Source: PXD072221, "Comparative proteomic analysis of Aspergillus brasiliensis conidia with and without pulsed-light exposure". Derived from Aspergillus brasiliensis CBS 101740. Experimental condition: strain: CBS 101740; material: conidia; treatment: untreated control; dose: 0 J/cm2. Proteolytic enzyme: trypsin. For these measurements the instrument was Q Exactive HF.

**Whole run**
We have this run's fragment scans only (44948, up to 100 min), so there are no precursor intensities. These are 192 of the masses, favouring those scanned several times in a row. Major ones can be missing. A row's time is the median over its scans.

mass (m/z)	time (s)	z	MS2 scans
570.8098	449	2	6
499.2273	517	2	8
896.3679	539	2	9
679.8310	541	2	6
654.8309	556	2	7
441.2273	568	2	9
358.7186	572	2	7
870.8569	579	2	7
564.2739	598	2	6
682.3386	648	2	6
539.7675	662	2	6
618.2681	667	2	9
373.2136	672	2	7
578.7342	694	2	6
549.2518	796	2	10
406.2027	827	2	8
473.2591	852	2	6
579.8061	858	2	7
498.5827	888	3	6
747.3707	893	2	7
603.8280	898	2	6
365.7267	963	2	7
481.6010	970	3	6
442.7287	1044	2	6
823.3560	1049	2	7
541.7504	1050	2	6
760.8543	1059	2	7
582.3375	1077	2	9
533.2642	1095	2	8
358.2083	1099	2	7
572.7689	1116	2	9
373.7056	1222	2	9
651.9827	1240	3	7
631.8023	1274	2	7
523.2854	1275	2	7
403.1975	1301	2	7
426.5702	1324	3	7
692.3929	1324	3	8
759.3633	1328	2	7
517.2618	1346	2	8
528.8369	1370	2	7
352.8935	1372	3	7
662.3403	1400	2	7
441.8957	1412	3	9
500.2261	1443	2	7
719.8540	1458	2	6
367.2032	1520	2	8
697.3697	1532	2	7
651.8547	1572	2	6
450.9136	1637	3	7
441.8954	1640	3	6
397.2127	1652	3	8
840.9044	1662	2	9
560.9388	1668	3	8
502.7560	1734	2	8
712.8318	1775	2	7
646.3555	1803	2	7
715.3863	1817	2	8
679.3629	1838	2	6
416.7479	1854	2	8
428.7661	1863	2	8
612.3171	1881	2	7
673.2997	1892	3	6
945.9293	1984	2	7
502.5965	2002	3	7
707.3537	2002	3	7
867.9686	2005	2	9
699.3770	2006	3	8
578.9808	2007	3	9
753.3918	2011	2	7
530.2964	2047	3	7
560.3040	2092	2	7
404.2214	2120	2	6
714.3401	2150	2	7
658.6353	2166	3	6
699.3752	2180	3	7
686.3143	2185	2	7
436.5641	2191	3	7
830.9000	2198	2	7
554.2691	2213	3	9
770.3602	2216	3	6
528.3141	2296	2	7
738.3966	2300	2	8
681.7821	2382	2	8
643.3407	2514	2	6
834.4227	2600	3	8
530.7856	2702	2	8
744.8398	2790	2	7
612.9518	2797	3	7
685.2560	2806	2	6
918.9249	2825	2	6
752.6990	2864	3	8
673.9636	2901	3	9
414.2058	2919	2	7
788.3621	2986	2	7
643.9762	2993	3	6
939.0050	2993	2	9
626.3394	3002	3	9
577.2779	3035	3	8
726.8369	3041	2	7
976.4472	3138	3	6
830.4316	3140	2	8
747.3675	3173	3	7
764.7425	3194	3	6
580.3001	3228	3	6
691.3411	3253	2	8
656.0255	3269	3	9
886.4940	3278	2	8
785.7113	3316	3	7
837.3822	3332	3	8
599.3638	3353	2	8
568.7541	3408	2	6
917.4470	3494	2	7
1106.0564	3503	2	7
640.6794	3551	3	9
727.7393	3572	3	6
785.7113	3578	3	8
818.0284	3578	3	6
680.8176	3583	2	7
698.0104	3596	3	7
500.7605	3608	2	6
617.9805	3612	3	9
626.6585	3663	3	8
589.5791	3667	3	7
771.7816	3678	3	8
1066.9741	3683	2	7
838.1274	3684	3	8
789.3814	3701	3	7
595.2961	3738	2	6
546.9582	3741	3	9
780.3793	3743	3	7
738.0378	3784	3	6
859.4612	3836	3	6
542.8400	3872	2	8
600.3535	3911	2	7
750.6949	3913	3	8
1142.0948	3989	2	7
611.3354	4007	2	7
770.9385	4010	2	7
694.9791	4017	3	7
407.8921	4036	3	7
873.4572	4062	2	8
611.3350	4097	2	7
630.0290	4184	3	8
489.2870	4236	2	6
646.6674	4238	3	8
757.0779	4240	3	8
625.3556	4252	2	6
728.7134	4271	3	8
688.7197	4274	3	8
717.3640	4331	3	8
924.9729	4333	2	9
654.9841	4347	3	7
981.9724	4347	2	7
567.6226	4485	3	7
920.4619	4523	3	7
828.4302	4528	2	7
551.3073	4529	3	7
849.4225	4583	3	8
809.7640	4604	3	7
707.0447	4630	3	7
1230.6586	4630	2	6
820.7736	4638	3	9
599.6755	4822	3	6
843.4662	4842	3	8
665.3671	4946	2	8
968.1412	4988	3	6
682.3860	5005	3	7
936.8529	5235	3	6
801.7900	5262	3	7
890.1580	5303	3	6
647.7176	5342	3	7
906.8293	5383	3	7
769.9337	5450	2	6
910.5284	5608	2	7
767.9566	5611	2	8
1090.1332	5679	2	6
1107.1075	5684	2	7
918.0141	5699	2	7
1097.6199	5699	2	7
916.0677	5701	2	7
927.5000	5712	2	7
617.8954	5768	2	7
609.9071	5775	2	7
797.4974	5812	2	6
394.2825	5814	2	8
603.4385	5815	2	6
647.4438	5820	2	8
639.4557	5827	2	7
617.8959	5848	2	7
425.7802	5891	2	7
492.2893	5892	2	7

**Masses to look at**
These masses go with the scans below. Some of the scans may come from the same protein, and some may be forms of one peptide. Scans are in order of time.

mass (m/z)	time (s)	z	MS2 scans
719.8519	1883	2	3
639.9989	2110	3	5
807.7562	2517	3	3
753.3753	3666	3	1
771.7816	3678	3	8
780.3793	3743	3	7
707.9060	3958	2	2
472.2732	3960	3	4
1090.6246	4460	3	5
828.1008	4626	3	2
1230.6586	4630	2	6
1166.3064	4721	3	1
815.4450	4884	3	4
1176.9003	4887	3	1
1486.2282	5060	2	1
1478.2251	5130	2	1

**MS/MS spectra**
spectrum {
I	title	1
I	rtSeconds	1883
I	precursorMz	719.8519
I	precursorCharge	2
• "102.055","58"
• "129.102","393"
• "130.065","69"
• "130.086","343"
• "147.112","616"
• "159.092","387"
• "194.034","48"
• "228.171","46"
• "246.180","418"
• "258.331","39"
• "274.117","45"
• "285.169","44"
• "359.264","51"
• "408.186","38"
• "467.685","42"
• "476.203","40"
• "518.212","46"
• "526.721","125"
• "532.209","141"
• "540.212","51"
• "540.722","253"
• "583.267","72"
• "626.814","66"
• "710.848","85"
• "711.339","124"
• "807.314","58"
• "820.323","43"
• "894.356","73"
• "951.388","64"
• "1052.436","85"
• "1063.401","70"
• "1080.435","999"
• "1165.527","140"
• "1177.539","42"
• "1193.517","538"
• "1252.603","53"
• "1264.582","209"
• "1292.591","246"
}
Fragment assignments:
imm. E: 102.055
y1-18: 129.102
y1-17: 130.086
y1: 147.112
imm. W: 159.092
y2-18: 228.171
y2: 246.180
b2: 274.117
y3: 359.264
b7-17^2+: 467.685
b7^2+: 476.203
b8-17^2+: 532.209
b8^2+: 540.722
y10^2+: 626.814
prec-18^2+: 710.848
prec-17^2+: 711.339
b6-17: 820.323
b7: 951.388
a8: 1052.436
b8-17: 1063.401
b8: 1080.435
a9: 1165.527
b9: 1193.517
y10: 1252.603
b10: 1292.591
Best candidate: WSEDRYNEIVK - 0.99
Protein: Elongation factor 1-alpha (ASPBRDRAFT_180763, A0A1L9UG37)

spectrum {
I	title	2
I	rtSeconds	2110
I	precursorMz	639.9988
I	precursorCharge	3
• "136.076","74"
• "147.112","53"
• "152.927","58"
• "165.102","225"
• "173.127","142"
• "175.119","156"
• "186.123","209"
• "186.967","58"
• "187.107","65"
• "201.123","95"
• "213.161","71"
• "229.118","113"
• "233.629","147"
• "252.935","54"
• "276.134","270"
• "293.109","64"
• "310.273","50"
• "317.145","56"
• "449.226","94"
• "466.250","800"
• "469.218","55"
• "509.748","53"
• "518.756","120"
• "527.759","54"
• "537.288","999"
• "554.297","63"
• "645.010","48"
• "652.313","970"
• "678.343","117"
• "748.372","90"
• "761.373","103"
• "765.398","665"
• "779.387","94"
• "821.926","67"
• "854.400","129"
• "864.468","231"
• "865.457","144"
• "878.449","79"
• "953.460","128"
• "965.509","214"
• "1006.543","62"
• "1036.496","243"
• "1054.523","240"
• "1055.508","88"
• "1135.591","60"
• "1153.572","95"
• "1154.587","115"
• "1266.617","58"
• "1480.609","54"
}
Fragment assignments:
imm. Y: 136.076
internal VT-28: 173.127
y1: 175.119
internal GK: 186.123
internal VT: 201.123
internal VI: 213.161
internal EV: 229.118
y4^2+: 233.629
b2: 276.134
y4-17: 449.226
y4: 466.250
b9-18^2+: 518.756
b9^2+: 527.759
y5: 537.288
y6: 652.313
y7-17: 748.372
y7: 765.398
y15^2+: 821.926
b7: 854.400
y8: 864.468
b8: 953.460
y9: 965.509
b9-18: 1036.496
b9: 1054.523
b10-18: 1135.591
b10: 1153.572
Best candidate: FQTGKYEVTVIDAPGHR - 0.99
Protein: Elongation factor 1-alpha (ASPBRDRAFT_180763, A0A1L9UG37)

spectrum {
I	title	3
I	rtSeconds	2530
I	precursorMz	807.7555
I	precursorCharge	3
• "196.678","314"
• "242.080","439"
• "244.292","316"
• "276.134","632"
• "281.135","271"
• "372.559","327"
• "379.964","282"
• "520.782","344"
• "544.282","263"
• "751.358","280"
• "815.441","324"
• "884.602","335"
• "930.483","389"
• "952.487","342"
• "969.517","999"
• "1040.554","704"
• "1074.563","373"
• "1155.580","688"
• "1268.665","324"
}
Compared with scan 2, the neutral mass is about 503.27 Da heavier. The peaks in common include scan 2's b2. Shifted by that mass: that scan's y4 to 969.517 (y8 here), y5 to 1040.554 (y9 here), y6 to 1155.580 (y10 here), y7 to 1268.665 (y11 here).
Fragment assignments:
b2: 276.134
y9^2+: 520.782
b5-18: 544.282
y6: 815.441
y16^2+: 930.483
y8-17: 952.487
y8: 969.517
y9: 1040.554
y10: 1155.580
y11: 1268.665
Best candidate: FQTGKYEVTVIDAPGHRDFIK - 0.90
Protein: Elongation factor 1-alpha (ASPBRDRAFT_180763, A0A1L9UG37)

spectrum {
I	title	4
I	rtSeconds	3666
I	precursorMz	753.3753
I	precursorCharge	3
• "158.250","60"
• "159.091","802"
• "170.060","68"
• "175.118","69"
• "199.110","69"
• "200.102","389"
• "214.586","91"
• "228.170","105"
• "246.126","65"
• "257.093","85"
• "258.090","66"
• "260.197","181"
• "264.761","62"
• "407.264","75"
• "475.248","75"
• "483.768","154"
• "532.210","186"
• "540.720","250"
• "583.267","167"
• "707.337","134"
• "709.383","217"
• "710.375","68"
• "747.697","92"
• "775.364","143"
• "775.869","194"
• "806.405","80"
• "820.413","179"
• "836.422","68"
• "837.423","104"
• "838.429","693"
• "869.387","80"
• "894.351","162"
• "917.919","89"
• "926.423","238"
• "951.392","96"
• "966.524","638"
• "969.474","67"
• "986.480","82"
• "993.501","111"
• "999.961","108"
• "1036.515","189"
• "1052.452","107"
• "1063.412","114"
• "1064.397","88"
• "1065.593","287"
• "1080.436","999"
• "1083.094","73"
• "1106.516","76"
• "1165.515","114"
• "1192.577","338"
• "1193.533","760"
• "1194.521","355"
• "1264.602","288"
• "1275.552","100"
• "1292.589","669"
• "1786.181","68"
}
Relative to scan 1, this peptide measures about 819.41 Da heavier. Shared peaks include scan 1's b7, b8, b8^2+ and b10. Moved by the same mass, divided by the ion's charge: scan 1's y1 to 966.524 (y8 here), y2 to 1065.593 (y9 here), y10^2+ to 1036.515 (y17^2+ here).
Fragment assignments:
imm. W: 159.091
internal VK: 228.170
a2: 246.126
y2: 260.197
y3: 407.264
y8-17^2+: 475.248
y8^2+: 483.768
b8-17^2+: 532.210
b8^2+: 540.720
y6: 709.383
prec-17^3+: 747.697
b12^2+: 775.364
b12^2+ isotope: 775.869
y7-18: 820.413
y7: 838.429
b15-17^2+: 917.919
b15^2+: 926.423
b7: 951.392
y8: 966.524
b16^2+: 999.961
y17^2+: 1036.515
b8-17: 1063.412
y9: 1065.593
b8: 1080.436
b10-17: 1275.552
b10: 1292.589
Best candidate: WSEDRYNEIVKETSNFIK - 0.99
Protein: Elongation factor 1-alpha (ASPBRDRAFT_180763, A0A1L9UG37)

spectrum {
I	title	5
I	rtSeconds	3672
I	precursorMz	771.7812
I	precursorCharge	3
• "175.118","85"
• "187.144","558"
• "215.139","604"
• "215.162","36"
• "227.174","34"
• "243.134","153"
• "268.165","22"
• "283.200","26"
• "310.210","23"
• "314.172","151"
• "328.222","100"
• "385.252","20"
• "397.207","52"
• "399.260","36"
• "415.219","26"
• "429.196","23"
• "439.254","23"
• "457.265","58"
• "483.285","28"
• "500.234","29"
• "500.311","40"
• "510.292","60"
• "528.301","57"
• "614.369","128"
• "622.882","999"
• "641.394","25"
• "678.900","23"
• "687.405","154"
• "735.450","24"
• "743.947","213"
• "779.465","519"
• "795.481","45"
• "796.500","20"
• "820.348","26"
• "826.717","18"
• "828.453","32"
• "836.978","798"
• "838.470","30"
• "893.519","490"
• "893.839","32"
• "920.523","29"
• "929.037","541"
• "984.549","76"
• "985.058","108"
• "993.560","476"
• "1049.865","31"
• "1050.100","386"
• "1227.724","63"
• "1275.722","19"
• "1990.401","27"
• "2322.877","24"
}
Fragment assignments:
y1: 175.118
a2: 187.144
b2: 215.139
internal LL: 227.174
internal LE: 243.134
b3-18: 310.210
internal LEA: 314.172
b3: 328.222
y3: 385.252
internal EAID: 429.196
b4-18: 439.254
b4: 457.265
a5: 500.311
b5-18: 510.292
b5: 528.301
y11-17^2+: 614.369
y11^2+: 622.882
y12^2+: 687.405
y13^2+: 743.947
y14^2+: 779.465
y7: 795.481
y15^2+: 836.978
y16^2+: 893.519
y17-17^2+: 920.523
y17^2+: 929.037
y18-18^2+: 984.549
y18-18^2+ isotope: 985.058
y18^2+: 993.560
y19^2+: 1050.100
y11-17: 1227.724
Best candidate: TLLEAIDAIEPPVRPANKPLR - 0.99
Protein: Elongation factor 1-alpha (ASPBRDRAFT_180763, A0A1L9UG37)

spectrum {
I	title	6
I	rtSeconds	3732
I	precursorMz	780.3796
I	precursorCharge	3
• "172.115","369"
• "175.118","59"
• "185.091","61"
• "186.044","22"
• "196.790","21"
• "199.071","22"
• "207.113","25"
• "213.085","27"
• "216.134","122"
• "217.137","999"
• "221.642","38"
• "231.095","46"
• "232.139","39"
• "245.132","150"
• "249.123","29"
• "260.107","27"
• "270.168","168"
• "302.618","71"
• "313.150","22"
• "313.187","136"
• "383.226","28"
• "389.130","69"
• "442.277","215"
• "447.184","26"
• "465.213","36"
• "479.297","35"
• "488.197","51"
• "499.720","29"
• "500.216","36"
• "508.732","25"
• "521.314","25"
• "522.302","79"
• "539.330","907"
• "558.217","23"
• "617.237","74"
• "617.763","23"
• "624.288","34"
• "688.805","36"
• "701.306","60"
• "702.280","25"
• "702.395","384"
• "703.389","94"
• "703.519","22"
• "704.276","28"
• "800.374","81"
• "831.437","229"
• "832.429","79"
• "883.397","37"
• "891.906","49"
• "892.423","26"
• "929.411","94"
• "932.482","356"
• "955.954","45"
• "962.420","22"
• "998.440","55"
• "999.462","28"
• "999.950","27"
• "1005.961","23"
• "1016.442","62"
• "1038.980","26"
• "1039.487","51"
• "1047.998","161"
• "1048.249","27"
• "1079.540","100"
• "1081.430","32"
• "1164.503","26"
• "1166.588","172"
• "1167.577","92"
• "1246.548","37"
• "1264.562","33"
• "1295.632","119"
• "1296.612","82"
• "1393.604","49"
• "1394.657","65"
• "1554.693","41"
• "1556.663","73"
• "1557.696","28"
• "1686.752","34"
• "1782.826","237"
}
Fragment assignments:
y1: 175.118
internal PS: 185.091
internal SK: 216.134
a2: 217.137
y4^2+: 221.642
y2: 232.139
b2: 245.132
internal FT: 249.123
internal C[Carbamidomethyl]V: 260.107
y5^2+: 270.168
internal PSK: 313.187
internal PMC[Carbamidomethyl]: 389.130
y4: 442.277
internal PMC[Carbamidomethyl]V: 488.197
y5-17: 522.302
y5: 539.330
internal PMC[Carbamidomethyl]VE: 617.237
internal PSKPMC[Carbamidomethyl]: 701.306
y6: 702.395
internal PMC[Carbamidomethyl]VES: 704.276
y7: 831.437
y15-17^2+: 883.397
y15^2+: 891.906
y8: 932.482
y16^2+: 955.954
y17^2+: 999.462
y18-18^2+: 1038.980
y18-17^2+: 1039.487
y18^2+: 1047.998
y9: 1079.540
y10: 1166.588
y11: 1295.632
y15: 1782.826
Best candidate: MIPSKPMC[Carbamidomethyl]VESFTEYPPLGR - 0.99
Protein: Elongation factor 1-alpha (ASPBRDRAFT_180763, A0A1L9UG37)

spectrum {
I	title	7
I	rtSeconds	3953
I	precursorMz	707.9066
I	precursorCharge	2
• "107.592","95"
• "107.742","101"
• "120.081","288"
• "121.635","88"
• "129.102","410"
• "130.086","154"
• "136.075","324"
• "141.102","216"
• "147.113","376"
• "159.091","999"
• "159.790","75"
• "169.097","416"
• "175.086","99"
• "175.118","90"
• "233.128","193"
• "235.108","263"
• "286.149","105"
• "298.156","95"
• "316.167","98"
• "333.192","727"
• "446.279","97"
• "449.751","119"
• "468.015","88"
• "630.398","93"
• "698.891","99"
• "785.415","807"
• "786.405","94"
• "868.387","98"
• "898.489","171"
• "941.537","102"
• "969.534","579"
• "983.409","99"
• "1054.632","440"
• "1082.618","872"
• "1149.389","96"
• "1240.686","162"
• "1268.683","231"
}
Fragment assignments:
y1-18: 129.102
y1-17: 130.086
y1: 147.113
imm. W: 159.091
b2: 286.149
y2-17: 316.167
y2: 333.192
y3: 446.279
b8^2+: 449.751
y5: 630.398
prec-18^2+: 698.891
b7: 785.415
b8: 898.489
y8-18: 941.537
b9: 969.534
y9-18: 1054.632
b10: 1082.618
b11: 1268.683
Best candidate: ERGITIDIALWK - 0.99
Protein: Elongation factor 1-alpha (ASPBRDRAFT_180763, A0A1L9UG37)

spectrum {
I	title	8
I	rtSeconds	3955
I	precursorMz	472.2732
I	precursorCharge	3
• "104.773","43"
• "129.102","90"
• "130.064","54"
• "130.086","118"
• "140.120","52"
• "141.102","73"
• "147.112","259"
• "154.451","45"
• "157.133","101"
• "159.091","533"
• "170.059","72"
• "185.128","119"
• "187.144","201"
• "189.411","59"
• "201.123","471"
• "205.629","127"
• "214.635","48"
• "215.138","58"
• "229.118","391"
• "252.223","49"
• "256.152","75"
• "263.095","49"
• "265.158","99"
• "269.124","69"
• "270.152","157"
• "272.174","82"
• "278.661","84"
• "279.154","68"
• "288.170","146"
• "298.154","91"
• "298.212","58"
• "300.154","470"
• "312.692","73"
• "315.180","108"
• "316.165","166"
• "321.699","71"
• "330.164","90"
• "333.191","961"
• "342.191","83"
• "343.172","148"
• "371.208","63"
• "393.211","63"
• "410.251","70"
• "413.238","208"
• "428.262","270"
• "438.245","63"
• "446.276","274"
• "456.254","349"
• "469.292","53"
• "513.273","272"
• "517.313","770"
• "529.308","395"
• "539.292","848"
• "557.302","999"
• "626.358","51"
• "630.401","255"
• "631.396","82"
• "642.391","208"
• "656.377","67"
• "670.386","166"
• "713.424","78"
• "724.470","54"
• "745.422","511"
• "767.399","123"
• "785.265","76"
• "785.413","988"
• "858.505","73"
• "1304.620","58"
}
The same neutral mass as scan 7, in a different charge state and at about the same time. Shared peaks include scan 7's b7, y1, y2, y3 and y5.
Fragment assignments:
y1-18: 129.102
y1-17: 130.086
y1: 147.112
internal IA-28: 157.133
imm. W: 159.091
internal IA: 185.128
internal IT-28: 187.144
internal ID-28: 201.123
internal IT: 215.138
internal ID: 229.118
b2-17: 269.124
b5-18^2+: 270.152
b5^2+: 279.154
internal IAL: 298.212
internal DIA: 300.154
a3: 315.180
y2-17: 316.165
internal TID: 330.164
y2: 333.191
b3: 343.172
internal ALW: 371.208
b7^2+: 393.211
internal IDIA: 413.238
y3-18: 428.262
b4-18: 438.245
y3: 446.276
b4: 456.254
y4: 517.313
a5: 529.308
b5-18: 539.292
b5: 557.302
y5: 630.401
a6: 642.391
b6: 670.386
y6: 745.422
b7-18: 767.399
b7: 785.413
y7: 858.505
Best candidate: ERGITIDIALWK - 0.99
Protein: Elongation factor 1-alpha (ASPBRDRAFT_180763, A0A1L9UG37)

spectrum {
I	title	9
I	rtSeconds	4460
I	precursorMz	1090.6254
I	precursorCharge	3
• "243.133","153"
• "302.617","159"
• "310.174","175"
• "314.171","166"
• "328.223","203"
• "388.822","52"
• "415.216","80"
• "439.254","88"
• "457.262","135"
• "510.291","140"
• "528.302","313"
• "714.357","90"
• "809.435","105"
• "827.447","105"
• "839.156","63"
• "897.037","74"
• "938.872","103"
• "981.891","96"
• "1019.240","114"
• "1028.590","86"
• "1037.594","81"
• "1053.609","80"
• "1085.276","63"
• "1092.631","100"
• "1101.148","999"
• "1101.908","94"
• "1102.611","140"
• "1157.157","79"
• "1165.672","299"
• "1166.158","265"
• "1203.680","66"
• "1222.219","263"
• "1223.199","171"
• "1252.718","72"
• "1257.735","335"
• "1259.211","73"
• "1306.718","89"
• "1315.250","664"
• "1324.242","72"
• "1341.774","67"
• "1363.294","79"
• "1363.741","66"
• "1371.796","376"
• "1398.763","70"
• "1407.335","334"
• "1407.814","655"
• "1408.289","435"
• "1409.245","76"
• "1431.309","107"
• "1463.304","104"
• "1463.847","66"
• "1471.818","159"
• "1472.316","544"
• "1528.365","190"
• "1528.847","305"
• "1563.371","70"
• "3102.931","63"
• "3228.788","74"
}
Compared with scan 5, this peptide measures about 956.53 Da heavier. Recurring here: that scan's b3, b4 and b5. Moved by the same mass, divided by the ion's charge: scan 5's y3 to 1341.774 (y11 here), y11^2+ to 1101.148 (y19^2+ here), y12^2+ to 1165.672 (y20^2+ here), y13^2+ to 1222.219 (y21^2+ here), y14^2+ to 1257.735 (y22^2+ here).
Fragment assignments:
internal LE: 243.133
y2: 310.174
internal LEA: 314.171
b3: 328.223
b4-18: 439.254
b4: 457.262
b5-18: 510.291
b5: 528.302
b8-18: 809.435
b8: 827.447
y27^3+: 1019.240
y19-17^2+: 1092.631
y19^2+: 1101.148
y20-17^2+: 1157.157
y20^2+: 1165.672
y21^2+: 1222.219
y22^2+: 1257.735
y23-17^2+: 1306.718
y23^2+: 1315.250
y11: 1341.774
y24-17^2+: 1363.294
y24^2+: 1371.796
b26^2+: 1431.309
y26-17^2+: 1463.304
y26^2+: 1471.818
b27-17^2+: 1472.316
y27^2+: 1528.365
Best candidate: TLLEAIDAIEPPVRPANKPLRLPLQDVYK - 0.90
Protein: Elongation factor 1-alpha (ASPBRDRAFT_180763, A0A1L9UG37)

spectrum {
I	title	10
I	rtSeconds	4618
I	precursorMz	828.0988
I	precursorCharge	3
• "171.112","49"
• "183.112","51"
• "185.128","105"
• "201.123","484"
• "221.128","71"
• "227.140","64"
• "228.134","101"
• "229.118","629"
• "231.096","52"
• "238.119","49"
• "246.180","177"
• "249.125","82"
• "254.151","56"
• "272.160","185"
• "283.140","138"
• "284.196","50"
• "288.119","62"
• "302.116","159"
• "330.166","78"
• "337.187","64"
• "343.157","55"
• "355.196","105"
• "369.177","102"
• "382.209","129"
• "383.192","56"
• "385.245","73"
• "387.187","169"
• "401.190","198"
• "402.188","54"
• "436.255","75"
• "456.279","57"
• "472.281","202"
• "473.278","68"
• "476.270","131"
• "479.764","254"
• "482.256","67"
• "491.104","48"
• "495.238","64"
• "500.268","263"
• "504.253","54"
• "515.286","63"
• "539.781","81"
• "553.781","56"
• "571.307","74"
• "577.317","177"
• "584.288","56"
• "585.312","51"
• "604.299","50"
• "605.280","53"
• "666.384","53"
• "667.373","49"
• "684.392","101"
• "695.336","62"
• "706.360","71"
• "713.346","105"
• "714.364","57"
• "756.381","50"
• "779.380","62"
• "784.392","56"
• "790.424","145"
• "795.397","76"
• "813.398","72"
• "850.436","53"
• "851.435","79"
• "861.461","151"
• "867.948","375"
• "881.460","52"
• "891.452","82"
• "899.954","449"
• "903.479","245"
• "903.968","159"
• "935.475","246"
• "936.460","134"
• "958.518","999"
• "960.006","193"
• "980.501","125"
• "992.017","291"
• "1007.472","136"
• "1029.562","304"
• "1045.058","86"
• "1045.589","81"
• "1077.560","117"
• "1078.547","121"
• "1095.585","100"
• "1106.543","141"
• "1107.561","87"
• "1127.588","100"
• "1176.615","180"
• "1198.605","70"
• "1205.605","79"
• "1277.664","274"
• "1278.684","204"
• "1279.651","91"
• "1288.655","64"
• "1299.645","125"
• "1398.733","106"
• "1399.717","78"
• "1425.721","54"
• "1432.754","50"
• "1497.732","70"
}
Fragment assignments: no ion series assigned
Best candidate: none found

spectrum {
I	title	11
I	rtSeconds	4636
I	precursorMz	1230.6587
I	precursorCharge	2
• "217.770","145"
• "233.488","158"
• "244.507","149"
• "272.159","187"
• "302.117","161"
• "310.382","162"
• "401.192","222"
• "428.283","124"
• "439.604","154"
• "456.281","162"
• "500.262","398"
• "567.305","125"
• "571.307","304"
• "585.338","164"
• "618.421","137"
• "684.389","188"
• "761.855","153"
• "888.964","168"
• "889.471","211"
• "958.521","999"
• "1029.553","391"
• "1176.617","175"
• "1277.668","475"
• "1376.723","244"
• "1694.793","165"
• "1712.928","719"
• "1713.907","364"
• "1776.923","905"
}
Fragment assignments:
internal TGI: 272.159
internal PGM[Oxidation]: 302.117
b5: 500.262
b7: 684.389
y17^2+: 888.964
y17^2+ isotope: 889.471
y9: 958.521
y10: 1029.553
y11: 1176.617
y12: 1277.668
y13: 1376.723
y17: 1776.923
Best candidate: VETGIIAPGM[Oxidation]VVTFAPANVTTEVK - 0.90
Protein: Elongation factor 1-alpha (ASPBRDRAFT_180763, A0A1L9UG37)

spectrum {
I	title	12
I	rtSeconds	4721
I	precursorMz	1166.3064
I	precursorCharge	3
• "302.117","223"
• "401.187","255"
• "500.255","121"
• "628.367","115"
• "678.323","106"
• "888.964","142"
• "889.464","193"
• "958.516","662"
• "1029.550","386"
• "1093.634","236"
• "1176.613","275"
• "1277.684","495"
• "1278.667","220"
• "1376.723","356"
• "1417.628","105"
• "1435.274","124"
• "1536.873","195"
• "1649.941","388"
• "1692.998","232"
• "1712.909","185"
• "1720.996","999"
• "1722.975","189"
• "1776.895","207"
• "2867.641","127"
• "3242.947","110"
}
Against scan 11, the neutral mass is about 1036.59 Da heavier. Recurring here: that scan's y9, y10, y11, y12, y13, y17 and y17^2+. Moved by the same mass: that scan's b5 to 1536.873 (b16 here), b7 to 1720.996 (b18 here).
Fragment assignments:
internal PGM[Oxidation]: 302.117
internal PGM[Oxidation]V: 401.187
internal PGM[Oxidation]VV: 500.255
b7: 628.367
y17^2+: 888.964
y17^2+ isotope: 889.464
y9: 958.516
y10: 1029.550
y11: 1176.613
y12: 1277.684
y13: 1376.723
y28^2+: 1435.274
b16: 1536.873
b17: 1649.941
a18: 1692.998
y17-64: 1712.909
b18: 1720.996
y17: 1776.895
Best candidate: ISGIGTVPVGRVETGIIAPGM[Oxidation]VVTFAPANVTTEVK - 0.90
Protein: Elongation factor 1-alpha (ASPBRDRAFT_180763, A0A1L9UG37)

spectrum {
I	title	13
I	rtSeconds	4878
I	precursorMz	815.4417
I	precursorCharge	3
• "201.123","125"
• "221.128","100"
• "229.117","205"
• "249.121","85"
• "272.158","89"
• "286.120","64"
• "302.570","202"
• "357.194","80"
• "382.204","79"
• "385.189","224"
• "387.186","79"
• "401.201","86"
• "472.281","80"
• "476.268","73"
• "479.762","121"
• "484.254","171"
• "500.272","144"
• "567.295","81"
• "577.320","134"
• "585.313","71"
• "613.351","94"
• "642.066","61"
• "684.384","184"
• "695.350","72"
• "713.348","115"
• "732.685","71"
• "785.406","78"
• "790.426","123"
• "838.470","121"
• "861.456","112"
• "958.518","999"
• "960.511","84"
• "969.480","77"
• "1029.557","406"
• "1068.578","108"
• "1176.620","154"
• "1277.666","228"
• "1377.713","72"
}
Relative to scan 11, the neutral mass is about 16.00 Da lighter. Recurring here: that scan's b5, b7, y9, y10, y11 and y12.
Fragment assignments:
a2: 201.123
internal TF-28: 221.128
b2: 229.117
internal TF: 249.121
internal TGI: 272.158
internal PGM: 286.120
internal PANV: 382.204
internal PGMV: 385.189
b4: 387.186
internal ETGI: 401.201
y4: 476.268
y9^2+: 479.762
internal PGMVV: 484.254
b5: 500.272
y5: 577.320
b6: 613.351
b7: 684.384
y7: 790.426
b9: 838.470
y8: 861.456
y9: 958.518
y10: 1029.557
b11: 1068.578
y11: 1176.620
y12: 1277.666
Best candidate: VETGIIAPGMVVTFAPANVTTEVK - 0.99
Protein: Elongation factor 1-alpha (ASPBRDRAFT_180763, A0A1L9UG37)

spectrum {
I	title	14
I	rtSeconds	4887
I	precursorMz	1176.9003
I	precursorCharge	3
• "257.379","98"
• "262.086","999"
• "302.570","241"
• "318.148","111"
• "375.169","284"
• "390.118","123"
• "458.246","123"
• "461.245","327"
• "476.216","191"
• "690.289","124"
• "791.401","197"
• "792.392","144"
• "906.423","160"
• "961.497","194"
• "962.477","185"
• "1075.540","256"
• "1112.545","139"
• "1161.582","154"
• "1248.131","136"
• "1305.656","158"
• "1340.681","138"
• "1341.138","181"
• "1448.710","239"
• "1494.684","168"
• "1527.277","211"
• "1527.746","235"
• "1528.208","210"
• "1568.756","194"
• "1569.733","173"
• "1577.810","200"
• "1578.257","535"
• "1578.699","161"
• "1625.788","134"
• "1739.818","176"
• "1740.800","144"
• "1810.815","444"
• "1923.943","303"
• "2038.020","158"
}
Fragment assignments:
b2: 262.086
b3: 375.169
internal C[Carbamidomethyl]AIL: 458.246
y4: 461.245
b4: 476.216
y7: 791.401
y9: 961.497
y19^2+: 962.477
y11: 1161.582
y26^2+: 1340.681
y31-18^2+: 1568.756
y32-17^2+: 1625.788
y17: 1739.818
y19: 1923.943
Best candidate: NM[Oxidation]ITGTSQADC[Carbamidomethyl]AILIIASGTGEFEAGISKDGQTR - 0.90
Protein: Elongation factor 1-alpha (ASPBRDRAFT_180763, A0A1L9UG37)

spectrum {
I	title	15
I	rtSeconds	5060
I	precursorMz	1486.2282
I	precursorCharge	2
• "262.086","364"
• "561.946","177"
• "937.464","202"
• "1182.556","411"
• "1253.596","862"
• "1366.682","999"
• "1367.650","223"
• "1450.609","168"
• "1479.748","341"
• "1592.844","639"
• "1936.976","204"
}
Relative to scan 14, this peptide measures about 557.24 Da lighter. Recurring here: scan 14's b2. Shifted by that mass: scan 14's y17 to 1182.556 (y12 here), y19 to 1366.682 (y14 here).
Fragment assignments:
b2: 262.086
y9: 937.464
y12: 1182.556
y13: 1253.596
y14: 1366.682
y15: 1479.748
y16: 1592.844
y19: 1936.976
Best candidate: NM[Oxidation]ITGTSQADC[Carbamidomethyl]AILIIASGTGEFEAGISK - 0.90
Protein: Elongation factor 1-alpha (ASPBRDRAFT_180763, A0A1L9UG37)

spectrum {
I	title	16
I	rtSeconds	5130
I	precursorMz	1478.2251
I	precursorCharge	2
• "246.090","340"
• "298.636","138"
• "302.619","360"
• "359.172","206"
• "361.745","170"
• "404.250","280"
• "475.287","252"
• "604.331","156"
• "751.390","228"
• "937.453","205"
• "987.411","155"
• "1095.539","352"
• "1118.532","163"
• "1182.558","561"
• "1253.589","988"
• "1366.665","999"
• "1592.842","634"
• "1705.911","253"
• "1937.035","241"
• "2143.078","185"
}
Compared with scan 15, this peptide measures about 16.01 Da lighter. Shared peaks include scan 15's y9, y12, y13, y14 and y16.
Fragment assignments:
b2: 246.090
b3: 359.172
y4: 404.250
y5: 475.287
y6: 604.331
y7: 751.390
y9: 937.453
y11: 1095.539
y12: 1182.558
y13: 1253.589
y14: 1366.665
y16: 1592.842
y17: 1705.911
y19: 1937.035
Best candidate: NMITGTSQADC[Carbamidomethyl]AILIIASGTGEFEAGISK - 0.99
Protein: Elongation factor 1-alpha (ASPBRDRAFT_180763, A0A1L9UG37)

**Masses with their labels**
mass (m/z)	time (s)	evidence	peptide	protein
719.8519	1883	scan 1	WSEDRYNEIVK	Elongation factor 1-alpha (A0A1L9UG37)
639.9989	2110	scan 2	FQTGKYEVTVIDAPGHR	Elongation factor 1-alpha (A0A1L9UG37)
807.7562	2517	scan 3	FQTGKYEVTVIDAPGHRDFIK	Elongation factor 1-alpha (A0A1L9UG37)
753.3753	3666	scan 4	WSEDRYNEIVKETSNFIK	Elongation factor 1-alpha (A0A1L9UG37)
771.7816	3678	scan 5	TLLEAIDAIEPPVRPANKPLR	Elongation factor 1-alpha (A0A1L9UG37)
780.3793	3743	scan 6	MIPSKPMC[Carbamidomethyl]VESFTEYPPLGR	Elongation factor 1-alpha (A0A1L9UG37)
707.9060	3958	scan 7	ERGITIDIALWK	Elongation factor 1-alpha (A0A1L9UG37)
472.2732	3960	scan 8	ERGITIDIALWK	Elongation factor 1-alpha (A0A1L9UG37)
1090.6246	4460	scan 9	TLLEAIDAIEPPVRPANKPLRLPLQDVYK	Elongation factor 1-alpha (A0A1L9UG37)
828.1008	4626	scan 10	no label	-
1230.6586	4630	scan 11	VETGIIAPGM[Oxidation]VVTFAPANVTTEVK	Elongation factor 1-alpha (A0A1L9UG37)
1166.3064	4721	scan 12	ISGIGTVPVGRVETGIIAPGM[Oxidation]VVTFAPANVTTEVK	Elongation factor 1-alpha (A0A1L9UG37)
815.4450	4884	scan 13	VETGIIAPGMVVTFAPANVTTEVK	Elongation factor 1-alpha (A0A1L9UG37)
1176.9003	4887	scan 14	NM[Oxidation]ITGTSQADC[Carbamidomethyl]AILIIASGTGEFEAGISKDGQTR	Elongation factor 1-alpha (A0A1L9UG37)
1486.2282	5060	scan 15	NM[Oxidation]ITGTSQADC[Carbamidomethyl]AILIIASGTGEFEAGISK	Elongation factor 1-alpha (A0A1L9UG37)
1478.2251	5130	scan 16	NMITGTSQADC[Carbamidomethyl]AILIIASGTGEFEAGISK	Elongation factor 1-alpha (A0A1L9UG37)

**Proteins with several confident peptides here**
- Scans 1, 2, 3, 4, 5, 6, 7, 8, 9, 11, 12, 13, 14, 15 and 16: 12 peptides of Elongation factor 1-alpha (ASPBRDRAFT_180763, A0A1L9UG37). These scans cover residues 69-135, 161-178, 226-289 and 403-422 of its 460 residues.